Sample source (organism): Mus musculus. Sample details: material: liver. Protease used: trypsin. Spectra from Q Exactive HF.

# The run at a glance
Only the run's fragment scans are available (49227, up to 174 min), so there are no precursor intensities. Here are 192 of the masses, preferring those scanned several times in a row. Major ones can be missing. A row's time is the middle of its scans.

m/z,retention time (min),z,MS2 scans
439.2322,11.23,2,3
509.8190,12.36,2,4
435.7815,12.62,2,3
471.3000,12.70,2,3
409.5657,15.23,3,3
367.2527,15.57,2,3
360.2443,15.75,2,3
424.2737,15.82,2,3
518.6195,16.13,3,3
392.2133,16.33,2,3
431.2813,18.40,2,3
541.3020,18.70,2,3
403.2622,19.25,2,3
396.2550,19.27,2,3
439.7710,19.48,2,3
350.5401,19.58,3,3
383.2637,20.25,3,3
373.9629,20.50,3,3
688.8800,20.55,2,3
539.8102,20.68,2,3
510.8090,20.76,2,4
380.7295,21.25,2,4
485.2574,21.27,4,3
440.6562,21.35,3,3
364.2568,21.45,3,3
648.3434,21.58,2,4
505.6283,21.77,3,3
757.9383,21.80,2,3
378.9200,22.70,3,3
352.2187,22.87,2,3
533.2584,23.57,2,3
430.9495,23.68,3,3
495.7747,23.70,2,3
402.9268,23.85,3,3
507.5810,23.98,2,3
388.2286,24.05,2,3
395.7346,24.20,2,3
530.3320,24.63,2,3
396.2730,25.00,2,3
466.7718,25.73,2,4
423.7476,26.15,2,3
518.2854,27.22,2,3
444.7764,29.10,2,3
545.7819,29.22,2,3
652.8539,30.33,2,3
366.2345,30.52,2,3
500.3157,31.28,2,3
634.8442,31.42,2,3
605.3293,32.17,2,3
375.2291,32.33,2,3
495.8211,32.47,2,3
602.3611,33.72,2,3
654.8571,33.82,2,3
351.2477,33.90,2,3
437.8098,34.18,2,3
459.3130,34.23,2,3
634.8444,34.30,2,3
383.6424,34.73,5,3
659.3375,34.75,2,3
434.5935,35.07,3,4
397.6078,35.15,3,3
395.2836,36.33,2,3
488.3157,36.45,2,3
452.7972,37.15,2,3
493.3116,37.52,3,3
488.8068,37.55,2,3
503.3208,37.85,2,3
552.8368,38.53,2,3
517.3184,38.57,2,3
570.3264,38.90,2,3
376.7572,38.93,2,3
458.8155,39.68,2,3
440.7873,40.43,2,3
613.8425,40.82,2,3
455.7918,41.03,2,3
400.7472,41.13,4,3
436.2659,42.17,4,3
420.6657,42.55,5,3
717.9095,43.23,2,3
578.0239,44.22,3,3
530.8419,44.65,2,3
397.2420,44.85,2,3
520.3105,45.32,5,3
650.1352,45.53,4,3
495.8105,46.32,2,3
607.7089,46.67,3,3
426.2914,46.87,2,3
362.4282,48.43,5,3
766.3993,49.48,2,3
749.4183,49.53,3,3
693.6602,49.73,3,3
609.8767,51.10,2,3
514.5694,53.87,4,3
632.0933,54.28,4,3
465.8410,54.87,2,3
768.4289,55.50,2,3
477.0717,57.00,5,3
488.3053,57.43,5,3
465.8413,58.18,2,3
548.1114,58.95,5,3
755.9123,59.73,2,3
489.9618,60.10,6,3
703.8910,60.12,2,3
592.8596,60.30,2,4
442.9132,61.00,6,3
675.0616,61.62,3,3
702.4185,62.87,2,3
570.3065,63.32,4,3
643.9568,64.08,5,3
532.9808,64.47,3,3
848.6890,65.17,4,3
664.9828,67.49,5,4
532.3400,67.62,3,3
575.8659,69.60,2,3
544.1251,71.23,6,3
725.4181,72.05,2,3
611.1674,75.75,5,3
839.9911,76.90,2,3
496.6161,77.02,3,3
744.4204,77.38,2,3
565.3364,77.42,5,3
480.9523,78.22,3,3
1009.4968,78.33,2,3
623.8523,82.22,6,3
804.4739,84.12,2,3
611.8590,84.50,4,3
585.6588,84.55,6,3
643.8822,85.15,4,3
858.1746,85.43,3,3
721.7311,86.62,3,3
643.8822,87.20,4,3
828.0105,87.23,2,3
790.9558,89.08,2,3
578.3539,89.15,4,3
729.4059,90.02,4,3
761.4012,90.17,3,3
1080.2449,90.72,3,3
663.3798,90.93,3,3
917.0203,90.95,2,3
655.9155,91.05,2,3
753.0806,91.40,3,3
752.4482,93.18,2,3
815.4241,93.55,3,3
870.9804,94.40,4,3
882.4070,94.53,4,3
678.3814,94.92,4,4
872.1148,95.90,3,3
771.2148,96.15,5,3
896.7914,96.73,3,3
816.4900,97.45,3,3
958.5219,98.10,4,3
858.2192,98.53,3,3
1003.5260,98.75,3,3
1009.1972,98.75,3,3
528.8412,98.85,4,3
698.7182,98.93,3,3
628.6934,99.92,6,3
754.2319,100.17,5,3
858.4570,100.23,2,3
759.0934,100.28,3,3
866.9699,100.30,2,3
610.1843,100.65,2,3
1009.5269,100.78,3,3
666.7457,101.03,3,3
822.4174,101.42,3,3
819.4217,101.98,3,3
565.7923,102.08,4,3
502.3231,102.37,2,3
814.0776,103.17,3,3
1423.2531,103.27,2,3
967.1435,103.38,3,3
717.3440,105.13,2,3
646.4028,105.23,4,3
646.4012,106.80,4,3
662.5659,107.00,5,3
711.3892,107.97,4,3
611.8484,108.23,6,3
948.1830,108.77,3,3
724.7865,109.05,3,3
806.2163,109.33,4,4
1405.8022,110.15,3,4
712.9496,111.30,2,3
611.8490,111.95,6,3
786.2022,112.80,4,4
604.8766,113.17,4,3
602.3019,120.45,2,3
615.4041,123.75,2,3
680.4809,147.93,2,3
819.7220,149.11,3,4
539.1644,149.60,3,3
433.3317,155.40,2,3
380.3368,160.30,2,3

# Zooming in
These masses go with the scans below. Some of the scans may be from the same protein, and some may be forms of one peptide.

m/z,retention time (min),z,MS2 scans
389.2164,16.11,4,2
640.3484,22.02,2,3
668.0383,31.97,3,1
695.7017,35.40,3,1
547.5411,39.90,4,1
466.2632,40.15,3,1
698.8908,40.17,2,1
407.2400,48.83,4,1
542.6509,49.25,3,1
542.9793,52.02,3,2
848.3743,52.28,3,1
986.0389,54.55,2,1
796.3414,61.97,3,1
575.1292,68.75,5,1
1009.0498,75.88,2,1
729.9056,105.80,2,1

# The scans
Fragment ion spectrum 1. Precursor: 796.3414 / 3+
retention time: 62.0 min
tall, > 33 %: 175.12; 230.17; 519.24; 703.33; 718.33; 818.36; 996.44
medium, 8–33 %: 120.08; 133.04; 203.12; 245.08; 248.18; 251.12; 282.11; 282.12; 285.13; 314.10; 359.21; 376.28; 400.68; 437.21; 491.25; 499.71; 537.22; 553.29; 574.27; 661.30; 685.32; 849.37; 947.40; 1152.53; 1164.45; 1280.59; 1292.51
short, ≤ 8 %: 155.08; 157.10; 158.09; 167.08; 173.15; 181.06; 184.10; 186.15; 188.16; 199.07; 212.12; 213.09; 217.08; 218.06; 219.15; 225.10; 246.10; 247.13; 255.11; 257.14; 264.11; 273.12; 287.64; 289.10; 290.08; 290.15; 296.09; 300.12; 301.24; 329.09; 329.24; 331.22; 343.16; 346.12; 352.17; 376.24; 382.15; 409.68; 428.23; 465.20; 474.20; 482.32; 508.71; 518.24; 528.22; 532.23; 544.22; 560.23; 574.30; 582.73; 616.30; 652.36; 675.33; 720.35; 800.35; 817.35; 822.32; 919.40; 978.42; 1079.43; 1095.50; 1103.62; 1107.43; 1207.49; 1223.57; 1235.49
Leading candidate: [TMT6plex]-EC[Carbamidomethyl]PSDEC[Carbamidomethyl]GAGVFMGSHFDR 99%
Source protein: Ubiquitin-ribosomal protein eS31 fusion protein (Rps27a, P62983)
Explained peaks:
ion	m/z
y1	175.12
y2	290.15
y3	437.21
y4	574.27
y4++	287.64
y5	661.30
y6	718.33
y7	849.37
y8	996.44
y9	1095.50
y10	1152.53
y11	1223.57
y12	1280.59
b1	359.21
b2	519.24
b3	616.30
b4	703.33
b5	818.36
b6	947.40
b7	1107.43
b8	1164.45
b9	1235.49
b10	1292.51
y1-NH3	158.09
y2-NH3	273.12
y8-H2O	978.42
b4-H2O	685.32
b5-H2O	800.35
a1	331.22
a2	491.25
a4	675.33
a6	919.40
a7	1079.43
a9	1207.49
internal-GV	157.10
internal-DE-CO	217.08
internal-C[Carbamidomethyl]G	218.06
internal-SH	225.10
internal-DE	245.08
internal-HF-CO	257.14
internal-GSH-H2O	264.11
internal-PSD-H2O	282.11
internal-GSH	282.12
internal-HF	285.13
internal-C[Carbamidomethyl]GA	289.10
internal-EC[Carbamidomethyl]	290.08
internal-PSD	300.12
internal-C[Carbamidomethyl]GAG	346.12
imm(F)	120.08
imm(C(cam))	133.04
tag ion	230.17

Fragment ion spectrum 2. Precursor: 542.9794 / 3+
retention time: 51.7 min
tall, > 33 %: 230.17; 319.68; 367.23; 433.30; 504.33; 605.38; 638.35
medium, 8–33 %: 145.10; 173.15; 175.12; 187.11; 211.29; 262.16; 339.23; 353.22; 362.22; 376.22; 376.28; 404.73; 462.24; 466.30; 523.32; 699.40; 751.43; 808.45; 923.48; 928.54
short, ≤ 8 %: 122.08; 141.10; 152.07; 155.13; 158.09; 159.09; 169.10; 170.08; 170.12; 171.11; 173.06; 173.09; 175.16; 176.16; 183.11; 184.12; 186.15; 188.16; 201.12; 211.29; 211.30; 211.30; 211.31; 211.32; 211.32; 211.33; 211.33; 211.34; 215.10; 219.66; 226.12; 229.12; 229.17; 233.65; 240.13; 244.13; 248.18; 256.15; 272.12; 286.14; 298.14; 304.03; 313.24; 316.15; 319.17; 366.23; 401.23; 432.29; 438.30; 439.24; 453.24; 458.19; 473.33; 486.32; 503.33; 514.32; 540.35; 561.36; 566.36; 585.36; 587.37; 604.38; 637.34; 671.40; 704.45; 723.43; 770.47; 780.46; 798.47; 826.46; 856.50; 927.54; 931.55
Leading candidate: [TMT6plex]-HVGDLGN[Deamidated]VTAGK[TMT6plex] 99%
Source protein: Superoxide dismutase [Cu-Zn] (Sod1, P08228)
Explained peaks:
ion	m/z
y1	376.28
y2	433.30
y3	504.33
y4	605.38
y5	704.45
b1	367.23
b1++	184.12
b2	466.30
b2++	233.65
b3	523.32
b3++	262.16
b4	638.35
b4++	319.68
b5	751.43
b5++	376.22
b6	808.45
b6++	404.73
b7	923.48
b7++	462.24
y3-H2O	486.32
y4-H2O	587.37
y6-H2O++	401.23
b7-H2O++	453.24
a1	339.23
a2	438.30
a5	723.43
a6	780.46
internal-TA-CO	145.10
internal-LG	171.11
internal-GD	173.06
internal-TA	173.09
internal-VT-H2O	183.11
internal-N[Deamidated]V-CO	187.11
internal-VT	201.12
internal-N[Deamidated]V	215.10
internal-DL	229.12
internal-VGD	272.12
internal-GDL	286.14
internal-N[Deamidated]VT-H2O	298.14
internal-N[Deamidated]VT	316.15
tag ion	230.17

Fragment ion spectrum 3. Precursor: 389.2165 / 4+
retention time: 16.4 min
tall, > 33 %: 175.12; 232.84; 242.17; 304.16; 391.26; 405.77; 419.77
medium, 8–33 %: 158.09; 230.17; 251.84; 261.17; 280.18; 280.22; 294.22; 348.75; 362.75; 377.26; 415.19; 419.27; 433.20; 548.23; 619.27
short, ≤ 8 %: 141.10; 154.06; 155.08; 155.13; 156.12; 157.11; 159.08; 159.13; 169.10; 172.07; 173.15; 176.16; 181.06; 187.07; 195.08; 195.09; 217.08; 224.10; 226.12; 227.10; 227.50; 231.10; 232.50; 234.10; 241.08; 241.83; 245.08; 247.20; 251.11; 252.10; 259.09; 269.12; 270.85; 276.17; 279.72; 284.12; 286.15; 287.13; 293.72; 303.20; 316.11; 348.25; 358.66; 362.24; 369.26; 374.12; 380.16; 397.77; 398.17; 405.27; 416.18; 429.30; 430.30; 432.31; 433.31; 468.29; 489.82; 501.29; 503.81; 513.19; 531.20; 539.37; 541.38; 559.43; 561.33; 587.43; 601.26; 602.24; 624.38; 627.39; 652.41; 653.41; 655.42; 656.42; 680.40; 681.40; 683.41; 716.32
Leading candidate: [TMT6plex]-K[TMT6plex]HGGPADEER 99%
Source protein: Superoxide dismutase [Cu-Zn] (Sod1, P08228)
Explained peaks:
ion	m/z
y1	175.12
y2	304.16
y3	433.20
y4	548.23
y5	619.27
y6	716.32
y6++	358.66
b1	587.43
b1++	294.22
b2++	362.75
b2+++	242.17
b3++	391.26
b3+++	261.17
b4++	419.77
b4+++	280.18
b5++	468.29
b6++	503.81
b7++	561.33
y1-H2O	157.11
y1-NH3	158.09
y2-H2O	286.15
y2-NH3	287.13
y3-H2O	415.19
y3-NH3	416.18
y4-NH3	531.20
y5-H2O	601.26
y5-NH3	602.24
a1	559.43
internal-PA-CO	141.10
internal-GP	155.08
internal-AD-CO	159.08
internal-PA	169.10
internal-AD	187.07
internal-HG	195.09
internal-DE-CO	217.08
internal-GPA	226.12
internal-EE-CO	231.10
internal-EE-H2O	241.08
internal-DE	245.08
internal-EE	259.09
internal-PAD	284.12
internal-ADE	316.11
internal-DEE	374.12
tag ion	230.17

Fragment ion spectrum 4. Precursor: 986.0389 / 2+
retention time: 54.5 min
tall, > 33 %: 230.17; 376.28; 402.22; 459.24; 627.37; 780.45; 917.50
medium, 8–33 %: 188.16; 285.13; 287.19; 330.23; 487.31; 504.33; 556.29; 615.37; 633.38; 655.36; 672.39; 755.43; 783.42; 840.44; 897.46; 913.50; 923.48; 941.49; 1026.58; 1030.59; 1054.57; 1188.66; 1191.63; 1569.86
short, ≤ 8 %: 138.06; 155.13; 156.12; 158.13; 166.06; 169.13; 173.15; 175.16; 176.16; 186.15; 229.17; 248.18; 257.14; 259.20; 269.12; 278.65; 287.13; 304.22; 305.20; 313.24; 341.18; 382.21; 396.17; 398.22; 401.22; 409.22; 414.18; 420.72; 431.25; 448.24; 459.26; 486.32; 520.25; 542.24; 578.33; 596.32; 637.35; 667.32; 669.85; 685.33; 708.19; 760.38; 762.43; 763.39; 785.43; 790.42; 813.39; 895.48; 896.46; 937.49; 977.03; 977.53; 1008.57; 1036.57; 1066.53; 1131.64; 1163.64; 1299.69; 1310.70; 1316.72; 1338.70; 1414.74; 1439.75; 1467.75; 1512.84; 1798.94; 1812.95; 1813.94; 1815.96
Leading candidate: [TMT6plex]-GDGPVQGTIHFEQK[TMT6plex] 99%
Source protein: Superoxide dismutase [Cu-Zn] (Sod1, P08228)
Explained peaks:
ion	m/z
y1	376.28
y2	504.33
y3	633.38
y4	780.45
y5	917.50
y6	1030.59
y7	1131.64
y8	1188.66
y9	1316.72
y11	1512.84
y12	1569.86
y12++	785.43
b1	287.19
b2	402.22
b3	459.24
b4	556.29
b5	655.36
b6	783.42
b7	840.44
b8	941.49
b9	1054.57
b10	1191.63
b10++	596.32
b11	1338.70
b11++	669.85
b12	1467.75
y2-H2O	486.32
y2-NH3	487.31
y3-H2O	615.37
y4-H2O	762.43
y9-NH3	1299.69
b5-H2O	637.35
b8-H2O	923.48
b9-H2O	1036.57
a1	259.20
a3	431.25
a5	627.37
a6	755.43
a8	913.50
a9	1026.58
a10	1163.64
a11	1310.70
a12	1439.75
p-H2O++	977.03
p-NH3++	977.53
internal-HF-CO	257.14
internal-QGT-H2O	269.12
internal-HF	285.13
internal-QGT	287.13
internal-GPVQ	382.21
internal-HFE-H2O	396.17
internal-IHF	398.22
internal-GTIH	409.22
internal-HFE	414.18
internal-HFEQ	542.24
tag ion	230.17

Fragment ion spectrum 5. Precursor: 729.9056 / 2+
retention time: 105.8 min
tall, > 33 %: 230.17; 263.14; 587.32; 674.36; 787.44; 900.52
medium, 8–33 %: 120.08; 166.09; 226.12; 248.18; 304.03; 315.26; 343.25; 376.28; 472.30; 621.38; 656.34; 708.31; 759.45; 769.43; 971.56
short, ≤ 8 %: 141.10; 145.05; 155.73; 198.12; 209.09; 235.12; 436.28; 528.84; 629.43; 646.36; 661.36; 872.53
Leading candidate: [TMT6plex]-LEDSLLAPQPF 99%
Source protein: Leucine-rich HEV glycoprotein (Lrg1, Q91XL1)
Explained peaks:
ion	m/z
y1	166.09
y2	263.14
b1	343.25
b2	472.30
b3	587.32
b4	674.36
b5	787.44
b6	900.52
b7	971.56
b4-H2O	656.34
b5-H2O	769.43
a1	315.26
a4	646.36
a5	759.45
a6	872.53
internal-PQ-CO	198.12
internal-PQ	226.12
imm(F)	120.08
tag ion	230.17

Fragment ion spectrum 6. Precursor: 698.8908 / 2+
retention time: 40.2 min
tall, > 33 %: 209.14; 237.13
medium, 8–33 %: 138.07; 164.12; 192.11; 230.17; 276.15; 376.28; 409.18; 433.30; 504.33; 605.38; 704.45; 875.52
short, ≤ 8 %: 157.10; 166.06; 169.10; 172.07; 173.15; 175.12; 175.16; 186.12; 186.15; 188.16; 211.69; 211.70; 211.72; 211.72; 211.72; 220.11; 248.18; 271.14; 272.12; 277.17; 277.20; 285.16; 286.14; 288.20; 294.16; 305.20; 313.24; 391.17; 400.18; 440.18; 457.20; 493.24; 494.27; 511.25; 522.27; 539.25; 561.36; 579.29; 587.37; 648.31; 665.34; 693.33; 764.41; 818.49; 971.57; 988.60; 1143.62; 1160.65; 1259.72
Relative to scan 2, this peptide measures about 230.15 Da lighter. Shared peaks include that scan's y1, y2, y3, y4 and y5. Moved by the same mass: that scan's b7 to 693.33.
Leading candidate: HVGDLGNVTAGK[TMT6plex] 99%
Source protein: Superoxide dismutase [Cu-Zn] (Sod1, P08228)
Explained peaks:
ion	m/z
y1	376.28
y2	433.30
y3	504.33
y4	605.38
y5	704.45
y6	818.49
y7	875.52
y8	988.60
y10	1160.65
y11	1259.72
b2	237.13
b3	294.16
b4	409.18
b5	522.27
b6	579.29
b7	693.33
b11++	511.25
y4-H2O	587.37
y8-NH3	971.57
y10-NH3	1143.62
b3-H2O	276.15
b4-H2O	391.17
a2	209.14
a5	494.27
a7	665.34
internal-VG	157.10
internal-GN	172.07
internal-GNV	271.14
internal-VGD	272.12
internal-LGN	285.16
internal-GDL	286.14
internal-DLGN	400.18
tag ion	230.17

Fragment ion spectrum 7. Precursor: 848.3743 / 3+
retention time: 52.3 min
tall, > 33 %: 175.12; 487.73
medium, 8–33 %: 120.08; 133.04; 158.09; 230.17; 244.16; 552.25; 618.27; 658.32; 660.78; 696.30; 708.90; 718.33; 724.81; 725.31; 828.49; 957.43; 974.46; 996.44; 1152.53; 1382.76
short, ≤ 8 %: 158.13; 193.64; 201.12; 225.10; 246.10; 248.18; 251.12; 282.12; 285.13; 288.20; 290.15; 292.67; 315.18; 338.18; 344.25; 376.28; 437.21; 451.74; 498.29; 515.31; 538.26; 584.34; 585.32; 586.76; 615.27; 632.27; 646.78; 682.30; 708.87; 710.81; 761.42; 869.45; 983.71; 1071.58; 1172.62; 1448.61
Against scan 1, the neutral mass is about 156.10 Da heavier. Recurring here: that scan's y1, y2, y3, y6, y8 and y10. Moved by the same mass: scan 1's b1 to 515.31 (b2 here), b5 to 974.46 (b6 here), b10 to 1448.61 (b11 here).
Leading candidate: [TMT6plex]-REC[Carbamidomethyl]PSDEC[Carbamidomethyl]GAGVFMGSHFDR 99%
Source protein: Ubiquitin-ribosomal protein eS31 fusion protein (Rps27a, P62983)
Explained peaks:
ion	m/z
y1	175.12
y2	290.15
y3	437.21
y6	718.33
y8	996.44
y10	1152.53
b1++	193.64
b2	515.31
b3++	338.18
b6	974.46
b6++	487.73
b7++	552.25
b8++	632.27
b9++	660.78
b10++	696.30
b11	1448.61
b11++	724.81
y1-NH3	158.09
b2-NH3	498.29
b3-NH3	658.32
b6-NH3	957.43
internal-SH	225.10
internal-GSH	282.12
internal-HF	285.13
imm(F)	120.08
imm(C(cam))	133.04
tag ion	230.17
b11++ isotope	725.31

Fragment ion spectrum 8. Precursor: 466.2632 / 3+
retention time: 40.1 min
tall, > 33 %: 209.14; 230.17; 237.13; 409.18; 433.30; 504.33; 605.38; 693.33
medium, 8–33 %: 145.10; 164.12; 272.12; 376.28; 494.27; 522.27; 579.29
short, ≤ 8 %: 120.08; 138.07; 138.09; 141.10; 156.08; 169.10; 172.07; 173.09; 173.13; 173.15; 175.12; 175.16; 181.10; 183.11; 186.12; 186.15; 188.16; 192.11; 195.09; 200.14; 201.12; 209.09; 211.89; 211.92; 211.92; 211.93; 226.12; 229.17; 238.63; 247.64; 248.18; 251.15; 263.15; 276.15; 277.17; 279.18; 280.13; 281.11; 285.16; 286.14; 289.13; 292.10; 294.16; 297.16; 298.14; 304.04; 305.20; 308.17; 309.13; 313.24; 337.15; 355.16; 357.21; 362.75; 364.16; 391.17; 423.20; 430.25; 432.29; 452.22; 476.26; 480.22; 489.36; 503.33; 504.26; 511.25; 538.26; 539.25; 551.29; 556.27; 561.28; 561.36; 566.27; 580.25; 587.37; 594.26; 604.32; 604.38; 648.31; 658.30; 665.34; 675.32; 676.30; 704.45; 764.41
Same neutral mass as scan 6, in a different charge state and at about the same time. Shared peaks include scan 6's b6, b7, b11++, y1, y2, y3, y4 and y5.
Leading candidate: HVGDLGNVTAGK[TMT6plex] 99%
Source protein: Superoxide dismutase [Cu-Zn] (Sod1, P08228)
Explained peaks:
ion	m/z
y1	376.28
y2	433.30
y3	504.33
y4	605.38
y5	704.45
b2	237.13
b3	294.16
b4	409.18
b5	522.27
b6	579.29
b7	693.33
b11++	511.25
y4-H2O	587.37
b3-H2O	276.15
b4-H2O	391.17
b5-H2O	504.26
b6-H2O	561.28
b7-H2O	675.32
b7-NH3	676.30
a2	209.14
a5	494.27
a6	551.29
a7	665.34
internal-TA-CO	145.10
internal-GN	172.07
internal-TA	173.09
internal-VT-CO	173.13
internal-VT-H2O	183.11
internal-VT	201.12
internal-VGD	272.12
internal-LGN	285.16
internal-GDL	286.14
tag ion	230.17

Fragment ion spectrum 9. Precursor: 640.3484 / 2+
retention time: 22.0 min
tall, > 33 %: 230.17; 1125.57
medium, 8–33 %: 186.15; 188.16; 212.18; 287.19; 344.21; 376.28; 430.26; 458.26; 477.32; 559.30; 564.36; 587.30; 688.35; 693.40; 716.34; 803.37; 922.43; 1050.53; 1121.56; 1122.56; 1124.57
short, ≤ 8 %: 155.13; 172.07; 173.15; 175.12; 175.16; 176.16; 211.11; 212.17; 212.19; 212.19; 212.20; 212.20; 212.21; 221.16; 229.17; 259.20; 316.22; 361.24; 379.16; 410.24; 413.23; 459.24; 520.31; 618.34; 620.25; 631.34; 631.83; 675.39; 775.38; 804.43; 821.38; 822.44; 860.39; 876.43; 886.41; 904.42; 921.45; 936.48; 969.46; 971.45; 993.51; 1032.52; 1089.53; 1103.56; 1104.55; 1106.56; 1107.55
Leading candidate: [TMT6plex]-GGNEESTK[TMT6plex] 99%
Source protein: Superoxide dismutase [Cu-Zn] (Sod1, P08228)
Explained peaks:
ion	m/z
y1	376.28
y2	477.32
y3	564.36
y4	693.40
y5	822.44
y6	936.48
y7	993.51
b1	287.19
b2	344.21
b3	458.26
b4	587.30
b5	716.34
b6	803.37
b7	904.42
y4-H2O	675.39
y5-H2O	804.43
b7-H2O	886.41
a1	259.20
a2	316.22
a3	430.26
a4	559.30
a5	688.35
a6	775.38
a7	876.43
p-H2O++	631.34
p-NH3++	631.83
tag ion	230.17

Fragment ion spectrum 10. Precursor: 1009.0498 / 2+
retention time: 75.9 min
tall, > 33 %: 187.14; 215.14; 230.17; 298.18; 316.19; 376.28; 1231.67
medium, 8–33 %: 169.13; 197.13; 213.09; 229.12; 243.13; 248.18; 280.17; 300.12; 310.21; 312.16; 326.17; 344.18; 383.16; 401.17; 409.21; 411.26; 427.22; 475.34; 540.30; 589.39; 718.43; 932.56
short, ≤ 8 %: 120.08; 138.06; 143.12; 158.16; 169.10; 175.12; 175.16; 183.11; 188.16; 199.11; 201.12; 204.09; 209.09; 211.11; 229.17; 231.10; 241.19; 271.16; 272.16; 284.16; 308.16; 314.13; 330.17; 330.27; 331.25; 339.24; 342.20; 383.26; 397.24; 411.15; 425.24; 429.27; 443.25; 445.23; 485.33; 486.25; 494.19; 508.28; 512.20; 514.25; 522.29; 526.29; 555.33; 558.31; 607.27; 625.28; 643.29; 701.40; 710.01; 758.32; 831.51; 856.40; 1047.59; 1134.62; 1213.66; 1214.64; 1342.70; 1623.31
Leading candidate: TITLEVEPSDTIENVK[TMT6plex] 99%
Source protein: Ubiquitin-ribosomal protein eS31 fusion protein (Rps27a, P62983) (or a close relative)
Explained peaks:
ion	m/z
y1	376.28
y2	475.34
y3	589.39
y4	718.43
y5	831.51
y6	932.56
y7	1047.59
y8	1134.62
y9	1231.67
b2	215.14
b3	316.19
b4	429.27
b5	558.31
y4-NH3	701.40
y9-H2O	1213.66
y9-NH3	1214.64
y10-H2O	1342.70
b2-H2O	197.13
b3-H2O	298.18
b4-H2O	411.26
b5-H2O	540.30
a2	187.14
internal-EV-CO	201.12
internal-EV-H2O	211.11
internal-EV	229.12
internal-LE	243.13
internal-PSD	300.12
internal-VEP-H2O	308.16
internal-DTI-H2O	312.16
internal-EPS	314.13
internal-VEP	326.17
internal-DTI	330.17
internal-LEV	342.20
internal-TLE	344.18
internal-PSDT	401.17
internal-TLEV	443.25
internal-PSDTI	514.25
internal-PSDTIE	643.29
tag ion	230.17

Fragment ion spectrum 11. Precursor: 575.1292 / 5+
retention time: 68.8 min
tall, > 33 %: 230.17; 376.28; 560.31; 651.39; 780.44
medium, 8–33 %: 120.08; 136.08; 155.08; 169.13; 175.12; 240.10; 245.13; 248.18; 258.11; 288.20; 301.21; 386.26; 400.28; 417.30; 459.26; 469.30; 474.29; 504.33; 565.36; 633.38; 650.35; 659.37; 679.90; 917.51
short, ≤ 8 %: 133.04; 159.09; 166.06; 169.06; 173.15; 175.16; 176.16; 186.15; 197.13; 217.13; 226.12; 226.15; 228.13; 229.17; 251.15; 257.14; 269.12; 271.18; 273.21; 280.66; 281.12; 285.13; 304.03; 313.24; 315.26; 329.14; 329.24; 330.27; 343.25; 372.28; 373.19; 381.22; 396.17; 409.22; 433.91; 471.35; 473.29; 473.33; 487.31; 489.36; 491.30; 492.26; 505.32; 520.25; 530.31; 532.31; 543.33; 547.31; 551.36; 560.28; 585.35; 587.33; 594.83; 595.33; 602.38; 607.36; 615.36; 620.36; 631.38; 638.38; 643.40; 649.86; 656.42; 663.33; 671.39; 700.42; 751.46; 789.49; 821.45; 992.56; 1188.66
Leading candidate: [TMT6plex]-AVC[Carbamidomethyl]VLK[TMT6plex]GDGPVQGTIHFEQK[TMT6plex] with an M+1 precursor 98%
Source protein: Superoxide dismutase [Cu-Zn] (Sod1, P08228)
Explained peaks:
ion	m/z
y1	376.28
y2	504.33
y3	633.38
y4	780.44
y5	917.51
y5++	459.26
y8	1188.66
y8++	594.83
b1	301.21
b2	400.28
b3	560.31
b4	659.37
b6++	565.36
b8++	651.39
b9++	679.90
y2-NH3	487.31
y3-H2O	615.36
y9-H2O++	649.86
y9-NH3++	650.35
b7-NH3++	585.35
a1	273.21
a2	372.28
a3	532.31
a4	631.38
internal-GP	155.08
internal-PV-CO	169.13
internal-PV	197.13
internal-VQ	228.13
internal-EQ-H2O	240.10
internal-IH	251.15
internal-HF-CO	257.14
internal-EQ	258.11
internal-HF	285.13
internal-GTIH	409.22
internal-LK[TMT6plex]	471.35
internal-K[TMT6plex]GD	530.31
internal-K[TMT6plex]GDG	587.33
internal-LK[TMT6plex]GD	643.40
imm(F)	120.08
imm(C(cam))	133.04
tag ion	230.17
y8++ isotope	595.33

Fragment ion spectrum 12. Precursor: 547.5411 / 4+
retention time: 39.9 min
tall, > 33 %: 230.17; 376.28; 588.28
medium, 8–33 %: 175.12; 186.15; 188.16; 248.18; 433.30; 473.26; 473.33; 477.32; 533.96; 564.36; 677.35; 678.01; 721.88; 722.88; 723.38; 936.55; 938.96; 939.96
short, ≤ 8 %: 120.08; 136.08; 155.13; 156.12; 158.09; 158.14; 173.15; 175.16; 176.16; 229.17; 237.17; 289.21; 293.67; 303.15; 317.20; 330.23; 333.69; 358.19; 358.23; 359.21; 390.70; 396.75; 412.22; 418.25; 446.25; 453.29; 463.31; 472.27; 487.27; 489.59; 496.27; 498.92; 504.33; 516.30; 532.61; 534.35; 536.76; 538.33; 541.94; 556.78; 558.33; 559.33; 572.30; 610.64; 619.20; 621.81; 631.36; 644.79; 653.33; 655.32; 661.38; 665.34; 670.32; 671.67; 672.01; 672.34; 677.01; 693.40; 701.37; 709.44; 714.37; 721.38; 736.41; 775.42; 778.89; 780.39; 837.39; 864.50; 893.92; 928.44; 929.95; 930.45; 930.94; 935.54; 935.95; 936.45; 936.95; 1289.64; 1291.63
Against scan 9, the neutral mass is about 907.45 Da heavier. Recurring here: scan 9's y1, y2, y3 and y4.
Leading candidate: [TMT6plex]-QDDLGK[TMT6plex]GGNEESTK[TMT6plex] and a sodium ion in place of a proton (+21.982 Da), position not fixed by the fragments 90%
Source protein: Superoxide dismutase [Cu-Zn] (Sod1, P08228)
Explained peaks:
ion	m/z
y1	376.28
y2	477.32
y3	564.36
y4	693.40
y8++	536.76
y10+++	496.27
y11+++	533.96
y12+++	572.30
b1	358.23
b2	473.26
b3	588.28
b4	701.37
b6++	558.33
a1	330.23
tag ion	230.17

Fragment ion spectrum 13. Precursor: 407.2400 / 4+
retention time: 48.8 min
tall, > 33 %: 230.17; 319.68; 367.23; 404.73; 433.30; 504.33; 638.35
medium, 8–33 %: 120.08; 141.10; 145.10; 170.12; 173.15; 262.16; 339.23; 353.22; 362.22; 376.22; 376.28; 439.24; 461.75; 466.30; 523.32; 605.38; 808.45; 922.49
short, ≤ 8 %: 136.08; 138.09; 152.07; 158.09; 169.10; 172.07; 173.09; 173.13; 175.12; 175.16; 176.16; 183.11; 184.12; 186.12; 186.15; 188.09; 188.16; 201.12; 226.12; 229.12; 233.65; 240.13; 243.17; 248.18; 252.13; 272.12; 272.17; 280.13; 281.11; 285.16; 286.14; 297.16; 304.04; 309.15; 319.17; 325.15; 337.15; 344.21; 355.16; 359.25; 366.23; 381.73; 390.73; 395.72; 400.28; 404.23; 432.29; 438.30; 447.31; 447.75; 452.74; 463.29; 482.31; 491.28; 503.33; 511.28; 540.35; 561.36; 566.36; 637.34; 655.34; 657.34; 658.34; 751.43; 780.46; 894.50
Relative to scan 8, this peptide measures about 229.16 Da heavier. The peaks in common include that scan's y1, y2, y3 and y4. Shifted by that mass: scan 8's b2 to 466.30, b3 to 523.32, b4 to 638.35, b5 to 751.43, b6 to 808.45.
Leading candidate: [TMT6plex]-HVGDLGNVTAGK[TMT6plex] 99%
Source protein: Superoxide dismutase [Cu-Zn] (Sod1, P08228)
Explained peaks:
ion	m/z
y1	376.28
y2	433.30
y3	504.33
y4	605.38
b1	367.23
b1++	184.12
b2	466.30
b2++	233.65
b3	523.32
b3++	262.16
b4	638.35
b4++	319.68
b5	751.43
b5++	376.22
b6	808.45
b6++	404.73
b7	922.49
b7++	461.75
b8++	511.28
y1-NH3	359.25
y5-NH3++	344.21
b6-H2O++	395.72
b7-H2O++	452.74
a1	339.23
a2	438.30
a6	780.46
a7	894.50
internal-TA-CO	145.10
internal-GN	172.07
internal-TA	173.09
internal-VT-CO	173.13
internal-VT-H2O	183.11
internal-VT	201.12
internal-DL	229.12
internal-VGD	272.12
internal-LGN	285.16
internal-GDL	286.14
tag ion	230.17

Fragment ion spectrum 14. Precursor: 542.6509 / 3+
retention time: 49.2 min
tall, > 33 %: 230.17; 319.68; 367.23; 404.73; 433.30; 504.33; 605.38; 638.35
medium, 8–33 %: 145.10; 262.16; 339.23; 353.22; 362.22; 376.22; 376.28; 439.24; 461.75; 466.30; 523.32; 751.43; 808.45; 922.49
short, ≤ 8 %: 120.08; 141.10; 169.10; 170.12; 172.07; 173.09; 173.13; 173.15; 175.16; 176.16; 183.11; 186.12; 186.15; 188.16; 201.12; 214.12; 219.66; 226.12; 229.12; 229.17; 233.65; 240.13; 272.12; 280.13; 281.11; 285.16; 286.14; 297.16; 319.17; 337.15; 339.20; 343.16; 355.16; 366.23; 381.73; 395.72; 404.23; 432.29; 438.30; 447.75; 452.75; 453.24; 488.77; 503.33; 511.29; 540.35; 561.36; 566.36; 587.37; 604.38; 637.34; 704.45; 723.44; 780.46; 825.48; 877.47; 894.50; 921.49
Same neutral mass as scan 13, at another charge and at about the same time. Recurring here: that scan's b6++, b7, b7++, b8++, y1, y2, y3 and y4.
Leading candidate: [TMT6plex]-HVGDLGNVTAGK[TMT6plex] 99%
Source protein: Superoxide dismutase [Cu-Zn] (Sod1, P08228)
Explained peaks:
ion	m/z
y1	376.28
y2	433.30
y3	504.33
y4	605.38
y5	704.45
b1	367.23
b2	466.30
b2++	233.65
b3	523.32
b3++	262.16
b4	638.35
b4++	319.68
b5	751.43
b5++	376.22
b6	808.45
b6++	404.73
b7	922.49
b7++	461.75
b8++	511.29
y4-H2O	587.37
b6-H2O++	395.72
b7-H2O++	452.75
b7-NH3++	453.24
a1	339.23
a2	438.30
a5	723.44
a6	780.46
a7	894.50
internal-TA-CO	145.10
internal-GN	172.07
internal-TA	173.09
internal-VT-CO	173.13
internal-VT-H2O	183.11
internal-NV-CO	186.12
internal-VT	201.12
internal-NV	214.12
internal-DL	229.12
internal-VGD	272.12
internal-LGN	285.16
internal-GDL	286.14
internal-GDLG	343.16
tag ion	230.17

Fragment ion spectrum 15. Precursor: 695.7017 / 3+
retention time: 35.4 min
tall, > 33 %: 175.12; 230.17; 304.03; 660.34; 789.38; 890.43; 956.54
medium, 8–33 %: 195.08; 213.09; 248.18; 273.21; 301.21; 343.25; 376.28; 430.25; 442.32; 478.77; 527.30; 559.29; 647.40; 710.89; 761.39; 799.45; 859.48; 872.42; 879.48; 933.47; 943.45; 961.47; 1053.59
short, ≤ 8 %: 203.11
Leading candidate: [TMT6plex]-AEETETAAPPPDK[TMT6plex]DR 99%
Source protein: Serine/threonine-protein phosphatase 4 regulatory subunit 2 (Ppp4r2, Q0VGB7)
Explained peaks:
ion	m/z
y1	175.12
y3	647.40
y5	859.48
y6	956.54
y6++	478.77
y7	1053.59
y7++	527.30
b1	301.21
b2	430.25
b3	559.29
b4	660.34
b5	789.38
b6	890.43
b7	961.47
b6-H2O	872.42
b7-H2O	943.45
a1	273.21
a5	761.39
a7	933.47
internal-PD	213.09
internal-PPPDK[TMT6plex]D	879.48
tag ion	230.17

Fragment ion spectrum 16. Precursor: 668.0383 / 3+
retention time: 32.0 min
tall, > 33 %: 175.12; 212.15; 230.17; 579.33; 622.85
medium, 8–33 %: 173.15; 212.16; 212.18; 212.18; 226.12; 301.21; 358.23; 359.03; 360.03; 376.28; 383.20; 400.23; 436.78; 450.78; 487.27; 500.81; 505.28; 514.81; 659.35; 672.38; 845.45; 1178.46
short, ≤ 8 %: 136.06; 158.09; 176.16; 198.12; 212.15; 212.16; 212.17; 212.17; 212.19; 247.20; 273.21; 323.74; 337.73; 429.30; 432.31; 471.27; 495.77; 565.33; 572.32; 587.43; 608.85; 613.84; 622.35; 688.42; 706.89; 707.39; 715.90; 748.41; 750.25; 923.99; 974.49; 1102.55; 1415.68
Leading candidate: [TMT6plex]-K[TMT6plex]SPEQESVSTAPQR 99%
Source protein: Spartin (Spart, Q8R1X6)
Explained peaks:
ion	m/z
y1	175.12
y3	400.23
y4	471.27
y5	572.32
y6	659.35
y8	845.45
y9	974.49
y10	1102.55
y13	1415.68
b1	587.43
b2++	337.73
b4++	450.78
b5++	514.81
b6++	579.33
b7++	622.85
b8++	672.38
b9++	715.90
y1-NH3	158.09
y3-NH3	383.20
b7-H2O++	613.84
b9-H2O++	706.89
tag ion	230.17
b9-H2O++ isotope	707.39

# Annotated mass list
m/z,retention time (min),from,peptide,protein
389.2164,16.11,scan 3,[TMT6plex]-K[TMT6plex]HGGPADEER,Sod1
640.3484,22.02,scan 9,[TMT6plex]-GGNEESTK[TMT6plex],Sod1
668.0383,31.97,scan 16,[TMT6plex]-K[TMT6plex]SPEQESVSTAPQR,Spart
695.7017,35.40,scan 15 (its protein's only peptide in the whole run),[TMT6plex]-AEETETAAPPPDK[TMT6plex]DR,Ppp4r2 (rests on one peptide)
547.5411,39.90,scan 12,[TMT6plex]-QDDLGK[TMT6plex]GGNEESTK[TMT6plex] with a sodium ion in place of a proton (+21.982 Da) (unlocalised),Sod1
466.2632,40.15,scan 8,HVGDLGNVTAGK[TMT6plex],Sod1
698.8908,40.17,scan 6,HVGDLGNVTAGK[TMT6plex],Sod1
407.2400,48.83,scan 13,[TMT6plex]-HVGDLGNVTAGK[TMT6plex],Sod1
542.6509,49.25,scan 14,[TMT6plex]-HVGDLGNVTAGK[TMT6plex],Sod1
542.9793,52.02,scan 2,[TMT6plex]-HVGDLGN[Deamidated]VTAGK[TMT6plex],Sod1
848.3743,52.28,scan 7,[TMT6plex]-REC[Carbamidomethyl]PSDEC[Carbamidomethyl]GAGVFMGSHFDR,Rps27a
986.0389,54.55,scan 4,[TMT6plex]-GDGPVQGTIHFEQK[TMT6plex],Sod1
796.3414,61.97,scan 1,[TMT6plex]-EC[Carbamidomethyl]PSDEC[Carbamidomethyl]GAGVFMGSHFDR,Rps27a
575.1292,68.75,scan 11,[TMT6plex]-AVC[Carbamidomethyl]VLK[TMT6plex]GDGPVQGTIHFEQK[TMT6plex] with an M+1 precursor,Sod1
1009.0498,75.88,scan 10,TITLEVEPSDTIENVK[TMT6plex],Rps27a (or a close relative)
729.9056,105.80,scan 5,[TMT6plex]-LEDSLLAPQPF,Lrg1

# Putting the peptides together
- Scans 1, 7 and 10: 3 peptides of Ubiquitin-ribosomal protein eS31 fusion protein (Rps27a, P62983). These scans cover residues 12-27 and 119-138 of its 156 residues. 1 of the peptides could also come from a close relative.
- Scans 2, 3, 4, 6, 8, 9, 11, 12, 13 and 14: 6 peptides of Superoxide dismutase [Cu-Zn] (Sod1, P08228). These scans cover residues 5-24, 71-92 and 124-137 of its 154 residues.